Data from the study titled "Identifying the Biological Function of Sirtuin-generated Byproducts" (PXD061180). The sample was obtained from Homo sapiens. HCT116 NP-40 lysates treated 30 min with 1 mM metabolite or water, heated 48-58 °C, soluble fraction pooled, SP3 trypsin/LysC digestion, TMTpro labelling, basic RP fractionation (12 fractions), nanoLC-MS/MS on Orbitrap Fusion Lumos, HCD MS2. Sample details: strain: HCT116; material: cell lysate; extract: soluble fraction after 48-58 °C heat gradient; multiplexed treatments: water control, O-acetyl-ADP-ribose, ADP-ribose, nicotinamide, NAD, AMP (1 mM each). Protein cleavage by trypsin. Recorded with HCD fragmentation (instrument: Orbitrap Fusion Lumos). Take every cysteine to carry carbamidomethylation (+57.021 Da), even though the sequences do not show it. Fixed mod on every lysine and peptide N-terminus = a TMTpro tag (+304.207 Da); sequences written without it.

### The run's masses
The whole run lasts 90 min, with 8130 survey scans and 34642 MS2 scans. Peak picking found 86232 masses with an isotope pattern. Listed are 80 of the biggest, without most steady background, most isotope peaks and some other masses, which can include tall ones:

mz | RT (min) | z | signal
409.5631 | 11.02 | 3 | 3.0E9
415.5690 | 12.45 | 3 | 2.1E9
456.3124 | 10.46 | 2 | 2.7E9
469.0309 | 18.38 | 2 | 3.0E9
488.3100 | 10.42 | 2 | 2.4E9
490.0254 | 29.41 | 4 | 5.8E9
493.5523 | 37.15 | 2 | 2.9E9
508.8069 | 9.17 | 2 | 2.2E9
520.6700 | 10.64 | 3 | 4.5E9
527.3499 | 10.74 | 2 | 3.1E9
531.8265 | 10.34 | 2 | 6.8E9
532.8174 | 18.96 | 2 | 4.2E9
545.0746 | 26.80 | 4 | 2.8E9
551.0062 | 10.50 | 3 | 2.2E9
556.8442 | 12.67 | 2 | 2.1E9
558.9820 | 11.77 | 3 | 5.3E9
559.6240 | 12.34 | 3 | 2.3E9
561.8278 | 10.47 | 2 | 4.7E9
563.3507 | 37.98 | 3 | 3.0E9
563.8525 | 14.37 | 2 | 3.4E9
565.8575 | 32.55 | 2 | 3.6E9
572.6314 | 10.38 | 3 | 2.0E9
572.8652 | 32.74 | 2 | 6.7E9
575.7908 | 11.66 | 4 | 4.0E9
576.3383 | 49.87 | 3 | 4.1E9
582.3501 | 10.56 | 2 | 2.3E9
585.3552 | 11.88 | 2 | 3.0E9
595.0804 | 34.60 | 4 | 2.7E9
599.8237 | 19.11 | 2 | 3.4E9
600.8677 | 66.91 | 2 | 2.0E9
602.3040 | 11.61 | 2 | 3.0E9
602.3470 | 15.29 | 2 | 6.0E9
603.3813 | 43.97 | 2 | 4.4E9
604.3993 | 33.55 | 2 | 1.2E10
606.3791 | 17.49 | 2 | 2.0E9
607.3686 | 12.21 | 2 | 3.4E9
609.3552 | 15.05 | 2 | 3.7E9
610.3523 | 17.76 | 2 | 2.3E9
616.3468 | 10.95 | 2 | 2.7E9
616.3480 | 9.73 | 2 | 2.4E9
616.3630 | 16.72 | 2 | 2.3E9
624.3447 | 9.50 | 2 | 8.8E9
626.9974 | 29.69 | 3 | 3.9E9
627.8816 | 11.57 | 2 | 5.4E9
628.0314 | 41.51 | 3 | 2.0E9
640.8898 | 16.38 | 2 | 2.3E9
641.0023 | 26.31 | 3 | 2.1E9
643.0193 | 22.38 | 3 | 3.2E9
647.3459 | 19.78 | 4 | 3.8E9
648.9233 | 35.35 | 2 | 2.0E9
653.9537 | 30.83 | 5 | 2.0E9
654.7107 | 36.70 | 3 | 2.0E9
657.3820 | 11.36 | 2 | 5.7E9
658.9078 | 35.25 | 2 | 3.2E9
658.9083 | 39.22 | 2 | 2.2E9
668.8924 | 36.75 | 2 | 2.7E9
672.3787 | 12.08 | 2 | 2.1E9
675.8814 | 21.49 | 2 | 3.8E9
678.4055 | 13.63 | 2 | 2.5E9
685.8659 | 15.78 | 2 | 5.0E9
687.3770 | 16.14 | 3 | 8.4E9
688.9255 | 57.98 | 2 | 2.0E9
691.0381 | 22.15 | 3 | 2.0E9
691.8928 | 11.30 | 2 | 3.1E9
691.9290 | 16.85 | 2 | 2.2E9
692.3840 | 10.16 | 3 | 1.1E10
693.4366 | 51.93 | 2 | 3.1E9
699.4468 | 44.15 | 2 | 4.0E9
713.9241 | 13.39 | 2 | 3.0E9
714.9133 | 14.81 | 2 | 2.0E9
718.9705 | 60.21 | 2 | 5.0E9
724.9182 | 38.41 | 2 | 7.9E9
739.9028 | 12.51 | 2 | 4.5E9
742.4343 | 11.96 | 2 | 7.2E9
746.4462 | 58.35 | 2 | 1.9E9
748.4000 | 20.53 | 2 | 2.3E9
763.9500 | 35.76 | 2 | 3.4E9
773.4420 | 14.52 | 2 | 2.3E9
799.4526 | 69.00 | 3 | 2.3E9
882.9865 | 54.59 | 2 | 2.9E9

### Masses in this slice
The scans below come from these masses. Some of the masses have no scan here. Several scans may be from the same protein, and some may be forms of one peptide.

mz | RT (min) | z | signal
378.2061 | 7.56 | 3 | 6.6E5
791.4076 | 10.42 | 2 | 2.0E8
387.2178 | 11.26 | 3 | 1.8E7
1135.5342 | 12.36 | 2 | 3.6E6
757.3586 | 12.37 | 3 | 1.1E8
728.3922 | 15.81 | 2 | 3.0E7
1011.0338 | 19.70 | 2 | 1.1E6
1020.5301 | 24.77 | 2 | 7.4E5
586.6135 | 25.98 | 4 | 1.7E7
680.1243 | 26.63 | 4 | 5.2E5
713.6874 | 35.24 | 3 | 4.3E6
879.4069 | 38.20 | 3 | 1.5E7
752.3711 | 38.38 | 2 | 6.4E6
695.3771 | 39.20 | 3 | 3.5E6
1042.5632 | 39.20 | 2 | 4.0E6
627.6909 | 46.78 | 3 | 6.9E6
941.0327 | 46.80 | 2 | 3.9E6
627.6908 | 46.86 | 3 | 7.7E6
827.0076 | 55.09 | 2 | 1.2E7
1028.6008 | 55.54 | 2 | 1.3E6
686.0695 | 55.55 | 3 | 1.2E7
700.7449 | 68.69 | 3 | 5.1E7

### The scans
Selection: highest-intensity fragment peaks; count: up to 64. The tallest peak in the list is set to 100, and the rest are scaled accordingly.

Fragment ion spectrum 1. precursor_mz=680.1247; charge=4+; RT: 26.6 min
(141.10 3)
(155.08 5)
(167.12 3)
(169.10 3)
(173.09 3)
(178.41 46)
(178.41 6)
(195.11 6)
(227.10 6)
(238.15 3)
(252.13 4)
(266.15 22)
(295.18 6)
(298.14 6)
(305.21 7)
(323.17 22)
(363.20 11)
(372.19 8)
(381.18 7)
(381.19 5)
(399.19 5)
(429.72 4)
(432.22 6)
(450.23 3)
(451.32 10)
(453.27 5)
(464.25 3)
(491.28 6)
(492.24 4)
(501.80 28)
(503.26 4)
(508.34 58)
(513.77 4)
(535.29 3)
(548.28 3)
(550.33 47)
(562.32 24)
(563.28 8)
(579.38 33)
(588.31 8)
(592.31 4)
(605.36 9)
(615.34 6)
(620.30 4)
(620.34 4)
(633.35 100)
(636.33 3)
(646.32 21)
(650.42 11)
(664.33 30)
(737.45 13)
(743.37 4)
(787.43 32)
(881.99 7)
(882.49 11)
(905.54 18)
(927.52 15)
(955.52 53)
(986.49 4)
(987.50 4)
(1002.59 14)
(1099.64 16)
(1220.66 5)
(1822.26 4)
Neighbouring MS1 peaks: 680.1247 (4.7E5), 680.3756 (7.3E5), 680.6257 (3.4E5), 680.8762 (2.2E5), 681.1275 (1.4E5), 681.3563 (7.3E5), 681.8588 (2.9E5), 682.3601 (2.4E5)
Proposed peptide: GEAAPGPAPPAPEATPPPASAAGK - secure, 99%
Ions assigned:
141.10	AP-CO internal
155.08	PG internal
167.12	PP-CO internal
169.10	AP internal
173.09	AT internal
195.11	PP internal
227.10	PE internal
252.13	PGP internal
266.15	PAP internal
298.14	APE internal
305.21	intact tag
323.17	APGP internal
363.20	PAPP internal
399.19	PEAT internal
450.23	PPPAS internal
451.32	y1+
453.27	y7++
491.28	b2+
492.24	PPAPE internal
501.80	y8++
508.34	y2+
550.33	y9++
562.32	b3+
563.28	PPAPEA internal
579.38	y3+
605.36	a4+
615.34	b4-H2O+
633.35	b4+
650.42	y4+
737.45	y5+
787.43	b6+
881.99	y16++
882.49	y16++ 13C
905.54	y7+
927.52	a8+
955.52	b8+
1002.59	y8+
1099.64	y9+
1220.66	b11+

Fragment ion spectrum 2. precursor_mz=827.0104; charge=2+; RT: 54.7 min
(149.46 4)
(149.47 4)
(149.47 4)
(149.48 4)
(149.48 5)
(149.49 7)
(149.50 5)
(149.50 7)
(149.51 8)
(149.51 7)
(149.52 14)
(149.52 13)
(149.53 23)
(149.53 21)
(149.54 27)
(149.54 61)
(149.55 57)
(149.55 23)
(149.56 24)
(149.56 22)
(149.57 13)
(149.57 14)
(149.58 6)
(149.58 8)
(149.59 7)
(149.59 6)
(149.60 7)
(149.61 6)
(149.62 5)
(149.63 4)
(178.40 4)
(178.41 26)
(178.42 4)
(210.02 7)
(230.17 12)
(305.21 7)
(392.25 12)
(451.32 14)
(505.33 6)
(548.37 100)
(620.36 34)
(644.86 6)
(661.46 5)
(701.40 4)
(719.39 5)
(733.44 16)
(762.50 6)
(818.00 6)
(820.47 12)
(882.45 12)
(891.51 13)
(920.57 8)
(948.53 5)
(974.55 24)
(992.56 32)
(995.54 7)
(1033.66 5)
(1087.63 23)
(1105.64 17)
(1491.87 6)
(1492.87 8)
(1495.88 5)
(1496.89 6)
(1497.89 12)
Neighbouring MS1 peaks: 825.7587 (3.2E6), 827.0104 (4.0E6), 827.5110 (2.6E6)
Proposed peptide: SIDISATIPK - secure, 99%
Ions assigned:
305.21	intact tag
392.25	b1+
451.32	y1+
505.33	b2+
548.37	y2+
620.36	b3+
661.46	y3+
733.44	b4+
762.50	y4+
818.00	precursor-H2O++
820.47	b5+
891.51	b6+
920.57	y6+
974.55	b7-H2O+
992.56	b7+
1033.66	y7+
1087.63	b8-H2O+
1105.64	b8+

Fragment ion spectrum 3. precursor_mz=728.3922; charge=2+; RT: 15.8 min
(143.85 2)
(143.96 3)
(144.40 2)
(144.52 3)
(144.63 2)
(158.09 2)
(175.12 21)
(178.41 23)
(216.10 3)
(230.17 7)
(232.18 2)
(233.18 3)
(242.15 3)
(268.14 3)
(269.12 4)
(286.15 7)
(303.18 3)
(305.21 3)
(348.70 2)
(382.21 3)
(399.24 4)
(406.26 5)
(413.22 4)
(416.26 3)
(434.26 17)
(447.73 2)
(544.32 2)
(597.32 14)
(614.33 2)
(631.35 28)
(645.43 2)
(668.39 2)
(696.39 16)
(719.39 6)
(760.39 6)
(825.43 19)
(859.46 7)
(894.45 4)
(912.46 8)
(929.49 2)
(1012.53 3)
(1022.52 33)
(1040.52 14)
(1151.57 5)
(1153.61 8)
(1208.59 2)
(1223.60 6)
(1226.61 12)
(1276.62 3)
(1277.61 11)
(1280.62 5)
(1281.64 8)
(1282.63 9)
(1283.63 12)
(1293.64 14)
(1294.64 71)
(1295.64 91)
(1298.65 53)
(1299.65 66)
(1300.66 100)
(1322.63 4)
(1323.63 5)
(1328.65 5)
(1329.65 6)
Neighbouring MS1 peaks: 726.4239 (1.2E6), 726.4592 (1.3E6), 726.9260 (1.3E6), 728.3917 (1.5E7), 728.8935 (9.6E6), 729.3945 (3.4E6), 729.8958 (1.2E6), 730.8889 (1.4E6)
Proposed peptide: EYVESQLQR - secure, 99%
Ions assigned:
158.09	y1-NH3+
175.12	y1+
286.15	y2-NH3+
303.18	y2+
305.21	intact tag
399.24	y3-NH3+
406.26	a1+
416.26	y3+
434.26	b1+
544.32	y4+
597.32	b2+
614.33	y5-NH3+
631.35	y5+
668.39	a3+
696.39	b3+
719.39	precursor-H2O++
760.39	y6+
825.43	b4+
859.46	y7+
894.45	b5-H2O+
912.46	b5+
1012.53	a6+
1022.52	y8+
1040.52	b6+
1153.61	b7+

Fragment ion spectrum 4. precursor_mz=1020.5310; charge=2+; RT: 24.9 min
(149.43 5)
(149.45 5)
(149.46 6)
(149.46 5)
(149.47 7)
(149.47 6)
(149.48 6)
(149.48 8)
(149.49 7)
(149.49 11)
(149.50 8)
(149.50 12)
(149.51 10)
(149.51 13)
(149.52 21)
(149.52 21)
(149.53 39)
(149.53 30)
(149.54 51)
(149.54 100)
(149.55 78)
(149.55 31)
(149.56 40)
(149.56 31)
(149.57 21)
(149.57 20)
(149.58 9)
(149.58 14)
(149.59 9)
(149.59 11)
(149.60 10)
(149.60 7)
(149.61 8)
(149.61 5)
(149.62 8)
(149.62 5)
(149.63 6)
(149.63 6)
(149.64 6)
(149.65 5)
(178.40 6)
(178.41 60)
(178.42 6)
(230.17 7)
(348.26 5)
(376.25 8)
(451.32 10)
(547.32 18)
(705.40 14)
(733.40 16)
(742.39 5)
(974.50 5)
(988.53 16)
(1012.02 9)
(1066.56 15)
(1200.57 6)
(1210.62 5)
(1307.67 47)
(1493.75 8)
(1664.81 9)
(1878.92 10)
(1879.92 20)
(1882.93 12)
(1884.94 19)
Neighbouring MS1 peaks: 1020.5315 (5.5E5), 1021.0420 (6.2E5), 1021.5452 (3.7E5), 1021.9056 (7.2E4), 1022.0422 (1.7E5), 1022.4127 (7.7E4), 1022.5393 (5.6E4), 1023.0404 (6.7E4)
Proposed peptide: AGNWPGSPQVSGPSPAAR - probable, 90%
Ions assigned:
348.26	a1+
376.25	b1+
547.32	b3+
705.40	a4+
733.40	b4+
742.39	y8+
974.50	b7+
1012.02	precursor-NH3++
1066.56	y11+
1210.62	y13+
1307.67	y14+
1493.75	y15+
1664.81	y17+

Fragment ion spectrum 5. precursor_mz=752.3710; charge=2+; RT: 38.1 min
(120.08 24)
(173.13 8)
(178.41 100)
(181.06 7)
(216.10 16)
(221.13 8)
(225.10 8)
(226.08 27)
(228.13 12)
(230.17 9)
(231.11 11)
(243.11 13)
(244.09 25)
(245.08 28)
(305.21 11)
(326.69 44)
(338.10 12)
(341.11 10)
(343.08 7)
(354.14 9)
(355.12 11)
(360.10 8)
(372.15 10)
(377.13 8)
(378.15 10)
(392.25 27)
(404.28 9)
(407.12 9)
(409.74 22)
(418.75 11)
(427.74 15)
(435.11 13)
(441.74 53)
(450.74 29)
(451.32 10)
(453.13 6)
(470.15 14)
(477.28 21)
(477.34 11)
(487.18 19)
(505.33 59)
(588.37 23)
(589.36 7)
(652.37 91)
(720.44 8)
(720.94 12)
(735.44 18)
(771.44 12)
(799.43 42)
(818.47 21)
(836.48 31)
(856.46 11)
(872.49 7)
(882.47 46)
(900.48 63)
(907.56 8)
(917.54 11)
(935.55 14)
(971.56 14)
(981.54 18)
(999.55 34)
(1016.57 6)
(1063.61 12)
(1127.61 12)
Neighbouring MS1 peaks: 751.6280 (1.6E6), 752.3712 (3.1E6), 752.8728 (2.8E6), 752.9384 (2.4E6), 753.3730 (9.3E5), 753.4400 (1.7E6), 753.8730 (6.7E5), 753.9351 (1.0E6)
Proposed peptide: SIM[Oxidation]FTVQNED - secure, 99%
Ions assigned:
120.08	imm F
245.08	y2-H2O+
305.21	intact tag
354.14	QNE-H2O internal
360.10	y3-NH3+
372.15	QNE internal
377.13	y3+
392.25	b1+
477.34	a2+
487.18	y4-H2O+
505.33	b2+
588.37	b3-CH4SO+
652.37	b3+
735.44	b4-CH4SO+
771.44	a4+
799.43	b4+
836.48	b5-CH4SO+
872.49	a5+
882.47	b5-H2O+
900.48	b5+
935.55	b6-CH4SO+
971.56	a6+
981.54	b6-H2O+
999.55	b6+
1063.61	b7-CH4SO+
1127.61	b7+

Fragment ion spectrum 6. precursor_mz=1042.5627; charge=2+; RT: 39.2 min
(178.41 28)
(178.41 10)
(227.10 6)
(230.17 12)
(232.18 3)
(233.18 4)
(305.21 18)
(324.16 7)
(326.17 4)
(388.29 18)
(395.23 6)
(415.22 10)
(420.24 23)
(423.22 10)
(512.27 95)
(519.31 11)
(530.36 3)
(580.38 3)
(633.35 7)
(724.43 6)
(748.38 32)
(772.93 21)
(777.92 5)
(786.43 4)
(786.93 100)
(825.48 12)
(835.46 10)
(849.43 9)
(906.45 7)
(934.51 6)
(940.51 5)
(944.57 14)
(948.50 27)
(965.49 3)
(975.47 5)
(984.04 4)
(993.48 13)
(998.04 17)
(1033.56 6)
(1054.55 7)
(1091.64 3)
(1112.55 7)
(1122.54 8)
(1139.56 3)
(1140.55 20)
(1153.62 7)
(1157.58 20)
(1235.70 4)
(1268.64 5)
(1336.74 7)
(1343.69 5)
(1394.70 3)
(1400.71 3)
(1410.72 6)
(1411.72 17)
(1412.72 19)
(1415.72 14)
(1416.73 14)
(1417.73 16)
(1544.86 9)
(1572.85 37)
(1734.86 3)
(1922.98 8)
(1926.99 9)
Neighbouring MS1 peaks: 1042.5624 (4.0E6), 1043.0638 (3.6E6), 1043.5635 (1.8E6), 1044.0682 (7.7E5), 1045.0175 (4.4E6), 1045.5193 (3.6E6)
Proposed peptide: DVNDTGSFKPPEVA - secure, 99%
Ions assigned:
227.10	PE internal
305.21	intact tag
324.16	PPE internal
326.17	PEV internal
415.22	y4+
420.24	b1+
423.22	PPEV internal
512.27	y5+
519.31	b2+
530.36	KP internal
580.38	FK internal
633.35	b3+
724.43	GSFK internal
748.38	b4+
777.92	b9-H2O++
786.93	b9++
835.46	b10++
849.43	b5+
906.45	b6+
944.57	y6+
948.50	b12++
965.49	a7+
975.47	b7-H2O+
993.48	b7+
998.04	b13++
1033.56	precursor-H2O++
1091.64	y7+
1112.55	a8+
1122.54	b8-H2O+
1140.55	b8+
1235.70	y9+
1336.74	y10+
1544.86	a9+
1572.85	b9+

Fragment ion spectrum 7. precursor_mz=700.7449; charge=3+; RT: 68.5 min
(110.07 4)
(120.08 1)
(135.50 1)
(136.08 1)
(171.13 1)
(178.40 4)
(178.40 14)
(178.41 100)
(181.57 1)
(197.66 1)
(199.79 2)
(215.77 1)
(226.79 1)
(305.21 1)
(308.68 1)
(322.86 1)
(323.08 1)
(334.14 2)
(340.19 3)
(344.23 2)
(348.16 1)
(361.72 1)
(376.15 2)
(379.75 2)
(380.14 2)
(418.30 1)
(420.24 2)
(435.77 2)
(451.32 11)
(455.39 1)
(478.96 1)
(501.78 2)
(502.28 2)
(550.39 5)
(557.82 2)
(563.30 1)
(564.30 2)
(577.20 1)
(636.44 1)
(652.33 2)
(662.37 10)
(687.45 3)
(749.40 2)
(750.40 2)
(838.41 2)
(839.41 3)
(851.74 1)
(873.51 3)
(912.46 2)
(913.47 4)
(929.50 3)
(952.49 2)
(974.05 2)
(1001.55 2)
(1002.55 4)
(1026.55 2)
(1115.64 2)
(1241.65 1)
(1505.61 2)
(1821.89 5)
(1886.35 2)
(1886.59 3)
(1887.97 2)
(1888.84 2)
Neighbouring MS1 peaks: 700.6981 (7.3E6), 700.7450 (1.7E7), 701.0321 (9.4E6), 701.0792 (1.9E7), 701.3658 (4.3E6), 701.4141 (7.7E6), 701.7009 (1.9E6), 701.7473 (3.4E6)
Proposed peptide: EEVPLELVEAHVK - probable, 90%
Ions assigned:
110.07	imm H
305.21	intact tag
344.23	y3++
379.75	y4++
451.32	y1+
550.39	y2+
563.30	b2+
662.37	b3+
687.45	y3+
1001.55	b6+

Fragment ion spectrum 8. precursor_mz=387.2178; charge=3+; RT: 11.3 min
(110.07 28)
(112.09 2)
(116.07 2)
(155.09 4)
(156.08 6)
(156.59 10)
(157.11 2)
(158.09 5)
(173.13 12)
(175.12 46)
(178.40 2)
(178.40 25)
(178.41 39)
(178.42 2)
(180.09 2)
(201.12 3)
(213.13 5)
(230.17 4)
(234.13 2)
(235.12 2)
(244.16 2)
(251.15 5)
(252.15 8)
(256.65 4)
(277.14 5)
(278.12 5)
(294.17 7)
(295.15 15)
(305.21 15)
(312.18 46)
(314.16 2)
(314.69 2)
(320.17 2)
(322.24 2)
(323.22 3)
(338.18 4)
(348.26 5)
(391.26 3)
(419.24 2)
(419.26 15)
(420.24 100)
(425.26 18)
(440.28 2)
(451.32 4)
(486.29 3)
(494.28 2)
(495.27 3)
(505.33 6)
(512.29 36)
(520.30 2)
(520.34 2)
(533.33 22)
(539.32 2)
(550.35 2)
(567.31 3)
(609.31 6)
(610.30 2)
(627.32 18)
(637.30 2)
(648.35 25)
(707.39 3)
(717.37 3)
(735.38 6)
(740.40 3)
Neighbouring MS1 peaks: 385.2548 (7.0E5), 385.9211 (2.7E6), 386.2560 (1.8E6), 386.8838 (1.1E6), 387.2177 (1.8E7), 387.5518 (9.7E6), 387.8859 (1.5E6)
Proposed peptide: DLDSLHR - secure, 99%
Ions assigned:
110.07	imm H
112.09	imm R-NH3
156.59	y2++
157.11	y1-H2O+
158.09	y1-NH3+
173.13	SL-CO internal
175.12	y1+
201.12	SL internal
213.13	y3++
251.15	LH internal
256.65	y4++
294.17	y2-H2O+
295.15	y2-NH3+
305.21	intact tag
312.18	y2+
314.16	y5++
320.17	SLH-H2O internal
338.18	SLH internal
420.24	b1+
425.26	y3+
494.28	y4-H2O+
495.27	y4-NH3+
505.33	a2+
512.29	y4+
533.33	b2+
609.31	y5-H2O+
610.30	y5-NH3+
627.32	y5+
648.35	b3+
707.39	a4+
717.37	b4-H2O+
735.38	b4+
740.40	y6+

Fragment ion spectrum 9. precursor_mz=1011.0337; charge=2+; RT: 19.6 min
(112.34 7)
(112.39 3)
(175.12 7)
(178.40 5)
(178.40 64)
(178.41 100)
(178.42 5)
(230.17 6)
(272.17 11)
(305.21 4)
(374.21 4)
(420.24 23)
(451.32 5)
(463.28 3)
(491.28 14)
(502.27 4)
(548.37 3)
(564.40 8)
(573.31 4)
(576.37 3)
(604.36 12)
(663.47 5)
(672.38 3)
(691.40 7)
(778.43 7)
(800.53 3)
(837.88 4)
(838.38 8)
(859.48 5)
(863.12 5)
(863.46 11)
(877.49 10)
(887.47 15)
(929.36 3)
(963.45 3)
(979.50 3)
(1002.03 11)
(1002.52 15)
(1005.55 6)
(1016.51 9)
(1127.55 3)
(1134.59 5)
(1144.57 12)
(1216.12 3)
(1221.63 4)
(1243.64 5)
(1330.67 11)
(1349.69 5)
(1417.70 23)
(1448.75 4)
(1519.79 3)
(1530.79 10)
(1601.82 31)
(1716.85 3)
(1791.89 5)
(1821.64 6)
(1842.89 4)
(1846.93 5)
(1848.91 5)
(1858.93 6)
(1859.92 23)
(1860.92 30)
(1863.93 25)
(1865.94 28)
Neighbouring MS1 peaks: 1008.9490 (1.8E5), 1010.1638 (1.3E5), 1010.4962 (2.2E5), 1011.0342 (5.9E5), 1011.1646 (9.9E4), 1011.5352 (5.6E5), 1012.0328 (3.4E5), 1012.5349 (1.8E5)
Proposed peptide: DALSSVQESQVAQQAR - secure, 99%
Ions assigned:
175.12	y1+
305.21	intact tag
374.21	y3+
420.24	b1+
463.28	a2+
491.28	b2+
502.27	y4+
573.31	y5+
576.37	a3+
604.36	b3+
672.38	y6+
691.40	b4+
778.43	b5+
859.48	b6-H2O+
877.49	b6+
887.47	y8+
1002.03	precursor-H2O++
1002.52	precursor-NH3++
1005.55	b7+
1016.51	y9+
1127.55	y10-NH3+
1134.59	b8+
1144.57	y10+
1221.63	b9+
1243.64	y11+
1330.67	y12+
1349.69	b10+
1417.70	y13+
1448.75	b11+
1519.79	b12+
1530.79	y14+
1601.82	y15+

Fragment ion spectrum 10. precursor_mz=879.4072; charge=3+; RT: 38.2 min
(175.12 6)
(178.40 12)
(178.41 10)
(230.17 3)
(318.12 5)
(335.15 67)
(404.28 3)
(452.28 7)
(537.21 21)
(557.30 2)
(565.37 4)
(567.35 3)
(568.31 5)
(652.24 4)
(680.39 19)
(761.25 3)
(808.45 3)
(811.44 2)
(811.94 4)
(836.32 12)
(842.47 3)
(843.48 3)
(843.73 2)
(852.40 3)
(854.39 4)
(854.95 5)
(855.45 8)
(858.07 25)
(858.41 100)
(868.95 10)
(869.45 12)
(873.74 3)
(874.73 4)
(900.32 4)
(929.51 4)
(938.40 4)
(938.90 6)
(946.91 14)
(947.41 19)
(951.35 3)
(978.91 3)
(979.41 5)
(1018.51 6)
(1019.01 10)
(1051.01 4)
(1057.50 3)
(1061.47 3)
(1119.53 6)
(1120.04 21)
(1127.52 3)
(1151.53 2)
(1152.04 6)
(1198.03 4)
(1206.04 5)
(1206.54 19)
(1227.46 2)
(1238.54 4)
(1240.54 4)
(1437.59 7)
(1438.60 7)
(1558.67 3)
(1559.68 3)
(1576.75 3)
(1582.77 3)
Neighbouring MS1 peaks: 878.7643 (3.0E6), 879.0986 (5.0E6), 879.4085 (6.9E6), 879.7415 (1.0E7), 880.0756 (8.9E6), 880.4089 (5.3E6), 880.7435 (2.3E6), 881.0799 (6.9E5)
Proposed peptide: FIDQGNRPLFEDM[Oxidation]TDSDCR - secure, 99%
Ions assigned:
175.12	y1+
318.12	y2-NH3+
335.15	y2+
452.28	b1+
537.21	y4+
565.37	b2+
568.31	b7++
652.24	y5+
680.39	b3+
808.45	b4+
811.44	b11++
811.94	b11++ 13C
836.32	y7-CH4SO+
858.07	precursor-CH4SO+++
868.95	b12++
869.45	b12++ 13C
873.74	precursor-NH3+++
900.32	y7+
946.91	y16-CH4SO++
947.41	y16-CH4SO++ 13C
951.35	y8-CH4SO+
978.91	y16++
979.41	y16++ 13C
1151.53	b17++
1152.04	b17++ 13C
1227.46	y10-CH4SO+
1437.59	y12-CH4SO+
1438.60	y12-CH4SO+ 13C

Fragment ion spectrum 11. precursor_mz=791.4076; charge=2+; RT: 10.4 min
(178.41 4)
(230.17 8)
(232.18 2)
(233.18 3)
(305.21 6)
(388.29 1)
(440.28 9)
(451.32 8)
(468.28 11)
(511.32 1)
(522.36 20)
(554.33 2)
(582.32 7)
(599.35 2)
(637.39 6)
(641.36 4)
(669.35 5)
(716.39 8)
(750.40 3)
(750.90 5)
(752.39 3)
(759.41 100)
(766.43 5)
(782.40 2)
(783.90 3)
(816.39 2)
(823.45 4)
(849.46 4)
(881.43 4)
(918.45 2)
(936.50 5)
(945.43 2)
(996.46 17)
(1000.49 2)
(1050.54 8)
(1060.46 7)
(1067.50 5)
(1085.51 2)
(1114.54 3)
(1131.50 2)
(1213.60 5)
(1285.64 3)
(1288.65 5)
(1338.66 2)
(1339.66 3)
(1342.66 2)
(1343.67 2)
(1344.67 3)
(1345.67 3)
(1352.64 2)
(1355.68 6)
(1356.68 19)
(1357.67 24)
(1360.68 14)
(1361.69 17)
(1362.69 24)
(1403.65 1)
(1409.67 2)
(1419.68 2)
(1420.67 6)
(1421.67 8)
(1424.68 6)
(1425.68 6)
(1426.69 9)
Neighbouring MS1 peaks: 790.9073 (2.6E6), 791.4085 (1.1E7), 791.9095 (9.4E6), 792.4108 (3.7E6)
Proposed peptide: YNSM[Oxidation]EDAK - secure, 99%
Ions assigned:
305.21	intact tag
440.28	a1+
451.32	y1+
468.28	b1+
522.36	y2+
554.33	a2+
582.32	b2+
637.39	y3+
641.36	a3+
669.35	b3+
752.39	b4-CH4SO+
759.41	precursor-CH4SO++
766.43	y4+
782.40	precursor-H2O++
816.39	b4+
849.46	y5-CH4SO+
881.43	b5-CH4SO+
936.50	y6-CH4SO+
945.43	b5+
996.46	b6-CH4SO+
1000.49	y6+
1050.54	y7-CH4SO+
1060.46	b6+
1067.50	b7-CH4SO+
1114.54	y7+
1131.50	b7+

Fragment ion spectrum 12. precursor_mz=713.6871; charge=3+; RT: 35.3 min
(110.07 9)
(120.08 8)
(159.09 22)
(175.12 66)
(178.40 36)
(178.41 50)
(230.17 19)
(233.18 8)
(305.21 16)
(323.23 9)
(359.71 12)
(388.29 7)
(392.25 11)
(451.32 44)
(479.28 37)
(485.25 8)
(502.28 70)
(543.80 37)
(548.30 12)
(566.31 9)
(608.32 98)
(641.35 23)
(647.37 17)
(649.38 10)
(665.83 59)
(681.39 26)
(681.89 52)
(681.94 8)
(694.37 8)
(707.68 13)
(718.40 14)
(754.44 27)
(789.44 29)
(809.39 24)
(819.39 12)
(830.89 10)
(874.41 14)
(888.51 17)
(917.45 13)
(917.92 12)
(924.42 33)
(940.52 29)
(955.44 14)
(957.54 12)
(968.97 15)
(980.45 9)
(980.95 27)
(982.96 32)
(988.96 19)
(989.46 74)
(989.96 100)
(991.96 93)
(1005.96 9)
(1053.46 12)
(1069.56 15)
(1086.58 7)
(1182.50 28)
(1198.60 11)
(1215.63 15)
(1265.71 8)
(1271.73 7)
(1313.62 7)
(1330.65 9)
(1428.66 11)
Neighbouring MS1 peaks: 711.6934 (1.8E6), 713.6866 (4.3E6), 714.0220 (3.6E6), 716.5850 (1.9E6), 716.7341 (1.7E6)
Proposed peptide: SSSQDDEEWLRPVMR - secure, 99%
Ions assigned:
159.09	imm W
175.12	y1+
305.21	intact tag
392.25	b1+
479.28	b2+
485.25	y4-NH3+
502.28	y4+
543.80	y8++
548.30	b3-H2O+
566.31	b3+
608.32	y9++
641.35	y5-NH3+
665.83	y10++
694.37	b4+
707.68	precursor-H2O+++
754.44	y6-NH3+
809.39	b5+
819.39	b11++
830.89	y13++
874.41	y14++
917.45	b13++
924.42	b6+
940.52	y7-NH3+
957.54	y7+
982.96	b14++
1053.46	b7+
1069.56	y8-NH3+
1086.58	y8+
1182.50	b8+
1198.60	y9-NH3+
1215.63	y9+
1313.62	y10-NH3+
1330.65	y10+
1428.66	y11-NH3+

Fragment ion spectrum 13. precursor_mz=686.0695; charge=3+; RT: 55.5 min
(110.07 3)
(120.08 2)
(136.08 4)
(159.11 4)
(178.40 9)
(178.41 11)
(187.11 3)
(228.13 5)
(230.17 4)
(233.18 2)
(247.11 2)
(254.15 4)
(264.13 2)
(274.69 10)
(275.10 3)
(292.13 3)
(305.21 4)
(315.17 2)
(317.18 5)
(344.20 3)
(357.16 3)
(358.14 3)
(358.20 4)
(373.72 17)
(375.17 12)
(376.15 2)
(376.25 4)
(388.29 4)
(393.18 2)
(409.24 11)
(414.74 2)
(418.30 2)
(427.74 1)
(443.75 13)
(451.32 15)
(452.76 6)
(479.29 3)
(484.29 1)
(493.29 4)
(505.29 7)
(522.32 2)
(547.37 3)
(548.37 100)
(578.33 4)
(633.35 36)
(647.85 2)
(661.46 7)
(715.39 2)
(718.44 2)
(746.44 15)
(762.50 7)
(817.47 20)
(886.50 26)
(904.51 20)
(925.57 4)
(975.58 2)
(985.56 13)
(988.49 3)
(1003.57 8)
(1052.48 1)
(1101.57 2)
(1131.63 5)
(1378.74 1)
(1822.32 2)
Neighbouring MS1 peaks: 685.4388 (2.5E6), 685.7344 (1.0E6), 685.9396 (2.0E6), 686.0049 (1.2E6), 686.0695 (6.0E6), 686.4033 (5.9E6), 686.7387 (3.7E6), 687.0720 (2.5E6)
Proposed peptide: AEQLASVQYTLPK - secure, 99%
Ions assigned:
136.08	imm Y
159.11	SV-CO internal
187.11	SV internal
228.13	VQ internal
264.13	QY-CO internal
274.69	y2++
292.13	QY internal
305.21	intact tag
315.17	SVQ internal
375.17	QYT-H2O internal
376.25	b1+
393.18	QYT internal
451.32	y1+
505.29	b2+
548.37	y2+
633.35	b3+
661.46	y3+
718.44	a4+
746.44	b4+
762.50	y4+
817.47	b5+
886.50	b6-H2O+
904.51	b6+
925.57	y5+
975.58	a7+
985.56	b7-H2O+
1003.57	b7+
1131.63	b8+

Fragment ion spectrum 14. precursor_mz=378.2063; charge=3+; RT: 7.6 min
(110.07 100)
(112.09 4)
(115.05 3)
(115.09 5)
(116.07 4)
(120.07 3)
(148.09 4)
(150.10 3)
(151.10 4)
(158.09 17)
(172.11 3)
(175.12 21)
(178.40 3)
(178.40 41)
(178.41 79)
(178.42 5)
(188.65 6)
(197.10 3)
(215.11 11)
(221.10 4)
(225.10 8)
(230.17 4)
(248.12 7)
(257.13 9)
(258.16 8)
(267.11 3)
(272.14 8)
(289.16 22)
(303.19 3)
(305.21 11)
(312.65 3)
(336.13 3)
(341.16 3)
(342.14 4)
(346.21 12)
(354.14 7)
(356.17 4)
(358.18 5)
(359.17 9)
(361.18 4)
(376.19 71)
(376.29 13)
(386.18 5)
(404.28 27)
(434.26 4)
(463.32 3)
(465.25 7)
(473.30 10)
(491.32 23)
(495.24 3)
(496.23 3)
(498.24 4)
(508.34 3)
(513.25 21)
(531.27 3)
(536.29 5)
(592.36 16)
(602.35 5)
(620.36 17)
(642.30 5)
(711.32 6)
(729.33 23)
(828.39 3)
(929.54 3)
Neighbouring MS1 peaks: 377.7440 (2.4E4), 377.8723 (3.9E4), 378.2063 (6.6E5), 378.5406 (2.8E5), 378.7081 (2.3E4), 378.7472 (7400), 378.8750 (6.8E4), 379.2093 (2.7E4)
Proposed peptide: VSEHSGGR - secure, 99%
Ions assigned:
110.07	imm H
112.09	imm R-NH3
158.09	y1-NH3+
175.12	y1+
197.10	HS-CO internal
215.11	y2-NH3+
225.10	HS internal
248.12	y5-H2O++
257.13	y5++
267.11	EH internal
272.14	y3-NH3+
289.16	y3+
305.21	intact tag
312.65	y6-H2O++
336.13	SEH-H2O internal
354.14	SEH internal
358.18	y4-H2O+
359.17	y4-NH3+
376.19	y4+
376.29	a1+
404.28	b1+
463.32	a2+
473.30	b2-H2O+
491.32	b2+
495.24	y5-H2O+
496.23	y5-NH3+
513.25	y5+
592.36	a3+
602.35	b3-H2O+
620.36	b3+
642.30	y6+
711.32	y7-H2O+
729.33	y7+

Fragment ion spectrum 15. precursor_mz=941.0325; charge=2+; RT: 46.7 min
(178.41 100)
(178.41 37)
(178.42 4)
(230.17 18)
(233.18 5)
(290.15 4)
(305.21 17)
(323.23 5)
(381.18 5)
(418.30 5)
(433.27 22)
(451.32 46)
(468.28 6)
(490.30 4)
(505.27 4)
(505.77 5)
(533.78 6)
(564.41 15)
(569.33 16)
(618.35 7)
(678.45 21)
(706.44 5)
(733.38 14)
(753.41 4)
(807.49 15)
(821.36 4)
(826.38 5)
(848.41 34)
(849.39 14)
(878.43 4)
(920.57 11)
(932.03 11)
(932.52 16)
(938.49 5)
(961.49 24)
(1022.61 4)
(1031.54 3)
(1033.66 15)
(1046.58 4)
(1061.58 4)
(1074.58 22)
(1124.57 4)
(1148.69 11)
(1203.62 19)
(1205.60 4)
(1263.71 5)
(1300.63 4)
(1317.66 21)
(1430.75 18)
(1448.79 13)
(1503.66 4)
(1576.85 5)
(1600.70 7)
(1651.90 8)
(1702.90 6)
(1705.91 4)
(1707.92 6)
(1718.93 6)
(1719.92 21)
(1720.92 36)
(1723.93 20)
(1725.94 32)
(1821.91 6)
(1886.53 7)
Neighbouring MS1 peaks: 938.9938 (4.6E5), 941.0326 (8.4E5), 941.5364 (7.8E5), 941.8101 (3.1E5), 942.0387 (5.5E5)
Proposed peptide: QGQDDLLENIK - secure, 99%
Ions assigned:
305.21	intact tag
433.27	b1+
451.32	y1+
490.30	b2+
564.41	y2+
618.35	b3+
678.45	y3+
733.38	b4+
807.49	y4+
848.41	b5+
920.57	y5+
932.03	precursor-H2O++
932.52	precursor-NH3++
961.49	b6+
1033.66	y6+
1046.58	a7+
1074.58	b7+
1148.69	y7+
1203.62	b8+
1263.71	y8+
1300.63	b9-NH3+
1317.66	b9+
1430.75	b10+
1448.79	y10+

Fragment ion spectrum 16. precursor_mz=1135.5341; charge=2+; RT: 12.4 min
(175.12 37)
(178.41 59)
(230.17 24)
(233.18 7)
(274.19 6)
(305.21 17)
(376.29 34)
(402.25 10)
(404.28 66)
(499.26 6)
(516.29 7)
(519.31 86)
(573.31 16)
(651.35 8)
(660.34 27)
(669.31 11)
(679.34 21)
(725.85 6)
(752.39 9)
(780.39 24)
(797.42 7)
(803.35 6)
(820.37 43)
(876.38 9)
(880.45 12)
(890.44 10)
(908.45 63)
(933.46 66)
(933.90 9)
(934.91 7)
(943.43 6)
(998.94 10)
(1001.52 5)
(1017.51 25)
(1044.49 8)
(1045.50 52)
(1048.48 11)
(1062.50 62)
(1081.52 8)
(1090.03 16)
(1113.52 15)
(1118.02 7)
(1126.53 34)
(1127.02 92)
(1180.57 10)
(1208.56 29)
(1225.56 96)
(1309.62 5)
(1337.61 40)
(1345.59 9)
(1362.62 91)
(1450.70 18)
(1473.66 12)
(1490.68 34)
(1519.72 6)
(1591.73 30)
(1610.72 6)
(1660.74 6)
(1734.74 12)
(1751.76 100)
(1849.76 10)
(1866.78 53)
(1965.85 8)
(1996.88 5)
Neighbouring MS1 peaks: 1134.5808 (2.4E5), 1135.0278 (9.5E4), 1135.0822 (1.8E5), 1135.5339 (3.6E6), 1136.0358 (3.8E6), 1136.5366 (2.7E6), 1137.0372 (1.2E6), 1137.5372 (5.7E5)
Proposed peptide: VDCTQHYELCSGNQVR - secure, 99%
Ions assigned:
175.12	y1+
274.19	y2+
305.21	intact tag
376.29	a1+
402.25	y3+
404.28	b1+
499.26	y4-NH3+
516.29	y4+
519.31	b2+
573.31	y5+
651.35	a3+
660.34	y6+
669.31	b8++
679.34	b3+
725.85	b9++
752.39	a4+
780.39	b4+
803.35	y7-NH3+
820.37	y7+
876.38	y14++
880.45	a5+
890.44	b5-H2O+
908.45	b5+
933.46	y8+
933.90	y15++
934.91	b13++
998.94	b14++
1017.51	a6+
1044.49	y9-H2O+
1045.50	b6+
1048.48	b15++
1062.50	y9+
1126.53	precursor-H2O++
1127.02	precursor-NH3++
1180.57	a7+
1208.56	b7+
1225.56	y10+
1309.62	a8+
1337.61	b8+
1345.59	y11-NH3+
1362.62	y11+
1450.70	b9+
1473.66	y12-NH3+
1490.68	y12+
1591.73	y13+
1610.72	b10+
1734.74	y14-NH3+
1751.76	y14+
1849.76	y15-NH3+
1866.78	y15+
1996.88	b14+

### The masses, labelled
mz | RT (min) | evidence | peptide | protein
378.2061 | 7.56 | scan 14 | VSEHSGGR | TXNDC5
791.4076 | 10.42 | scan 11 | YNSM[Oxidation]EDAK | TXNDC5
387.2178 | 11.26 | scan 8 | DLDSLHR | TXNDC5
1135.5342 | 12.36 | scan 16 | VDCTQHYELCSGNQVR | TXNDC5
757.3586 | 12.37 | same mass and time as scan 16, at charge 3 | VDCTQHYELCSGNQVR | TXNDC5
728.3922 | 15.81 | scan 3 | EYVESQLQR | TXNDC5
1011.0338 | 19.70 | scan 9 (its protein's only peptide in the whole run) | DALSSVQESQVAQQAR | APOC3 (rests on one peptide)
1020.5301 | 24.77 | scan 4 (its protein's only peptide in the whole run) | AGNWPGSPQVSGPSPAAR | MED14 (rests on one peptide)
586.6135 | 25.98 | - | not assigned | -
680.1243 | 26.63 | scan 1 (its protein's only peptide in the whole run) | GEAAPGPAPPAPEATPPPASAAGK | SLX9 (rests on one peptide)
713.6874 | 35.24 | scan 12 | SSSQDDEEWLRPVMR | SMARCC1
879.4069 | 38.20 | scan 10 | FIDQGNRPLFEDM[Oxidation]TDSDCR | IL18
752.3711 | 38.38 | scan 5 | SIM[Oxidation]FTVQNED | IL18
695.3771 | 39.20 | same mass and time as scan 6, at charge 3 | DVNDTGSFKPPEVA | TJP1
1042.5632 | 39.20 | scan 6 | DVNDTGSFKPPEVA | TJP1
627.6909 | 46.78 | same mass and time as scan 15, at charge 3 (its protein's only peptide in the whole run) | QGQDDLLENIK | HSF2 (rests on one peptide)
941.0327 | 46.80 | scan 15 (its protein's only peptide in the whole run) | QGQDDLLENIK | HSF2 (rests on one peptide)
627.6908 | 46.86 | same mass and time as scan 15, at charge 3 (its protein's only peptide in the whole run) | QGQDDLLENIK | HSF2 (rests on one peptide)
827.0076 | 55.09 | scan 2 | SIDISATIPK | NCAPH
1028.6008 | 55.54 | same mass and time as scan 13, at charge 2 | AEQLASVQYTLPK | TJP1
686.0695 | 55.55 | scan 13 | AEQLASVQYTLPK | TJP1
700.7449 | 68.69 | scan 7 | EEVPLELVEAHVK | SMARCC1

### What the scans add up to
- Scans 3, 8, 11, 14 and 16: 5 peptides of Thioredoxin domain-containing protein 5 (TXNDC5, Q8NBS9). These scans cover residues 106-113, 245-260, 288-296 and 408-422 of its 432 residues.
- Scans 5 and 10: 2 peptides of Interleukin-18 (IL18, Q14116). These scans cover residues 57-75 and 184-193 of its 193 residues.
- Scans 6 and 13: 2 peptides of Tight junction protein 1 (TJP1, Q07157). These scans cover residues 580-592 and 1284-1297 of its 1748 residues.
- Scans 7 and 12: 2 peptides of SWI/SNF complex subunit SMARCC1 (SMARCC1, Q92922). These scans cover residues 210-224 and 727-739 of its 1105 residues.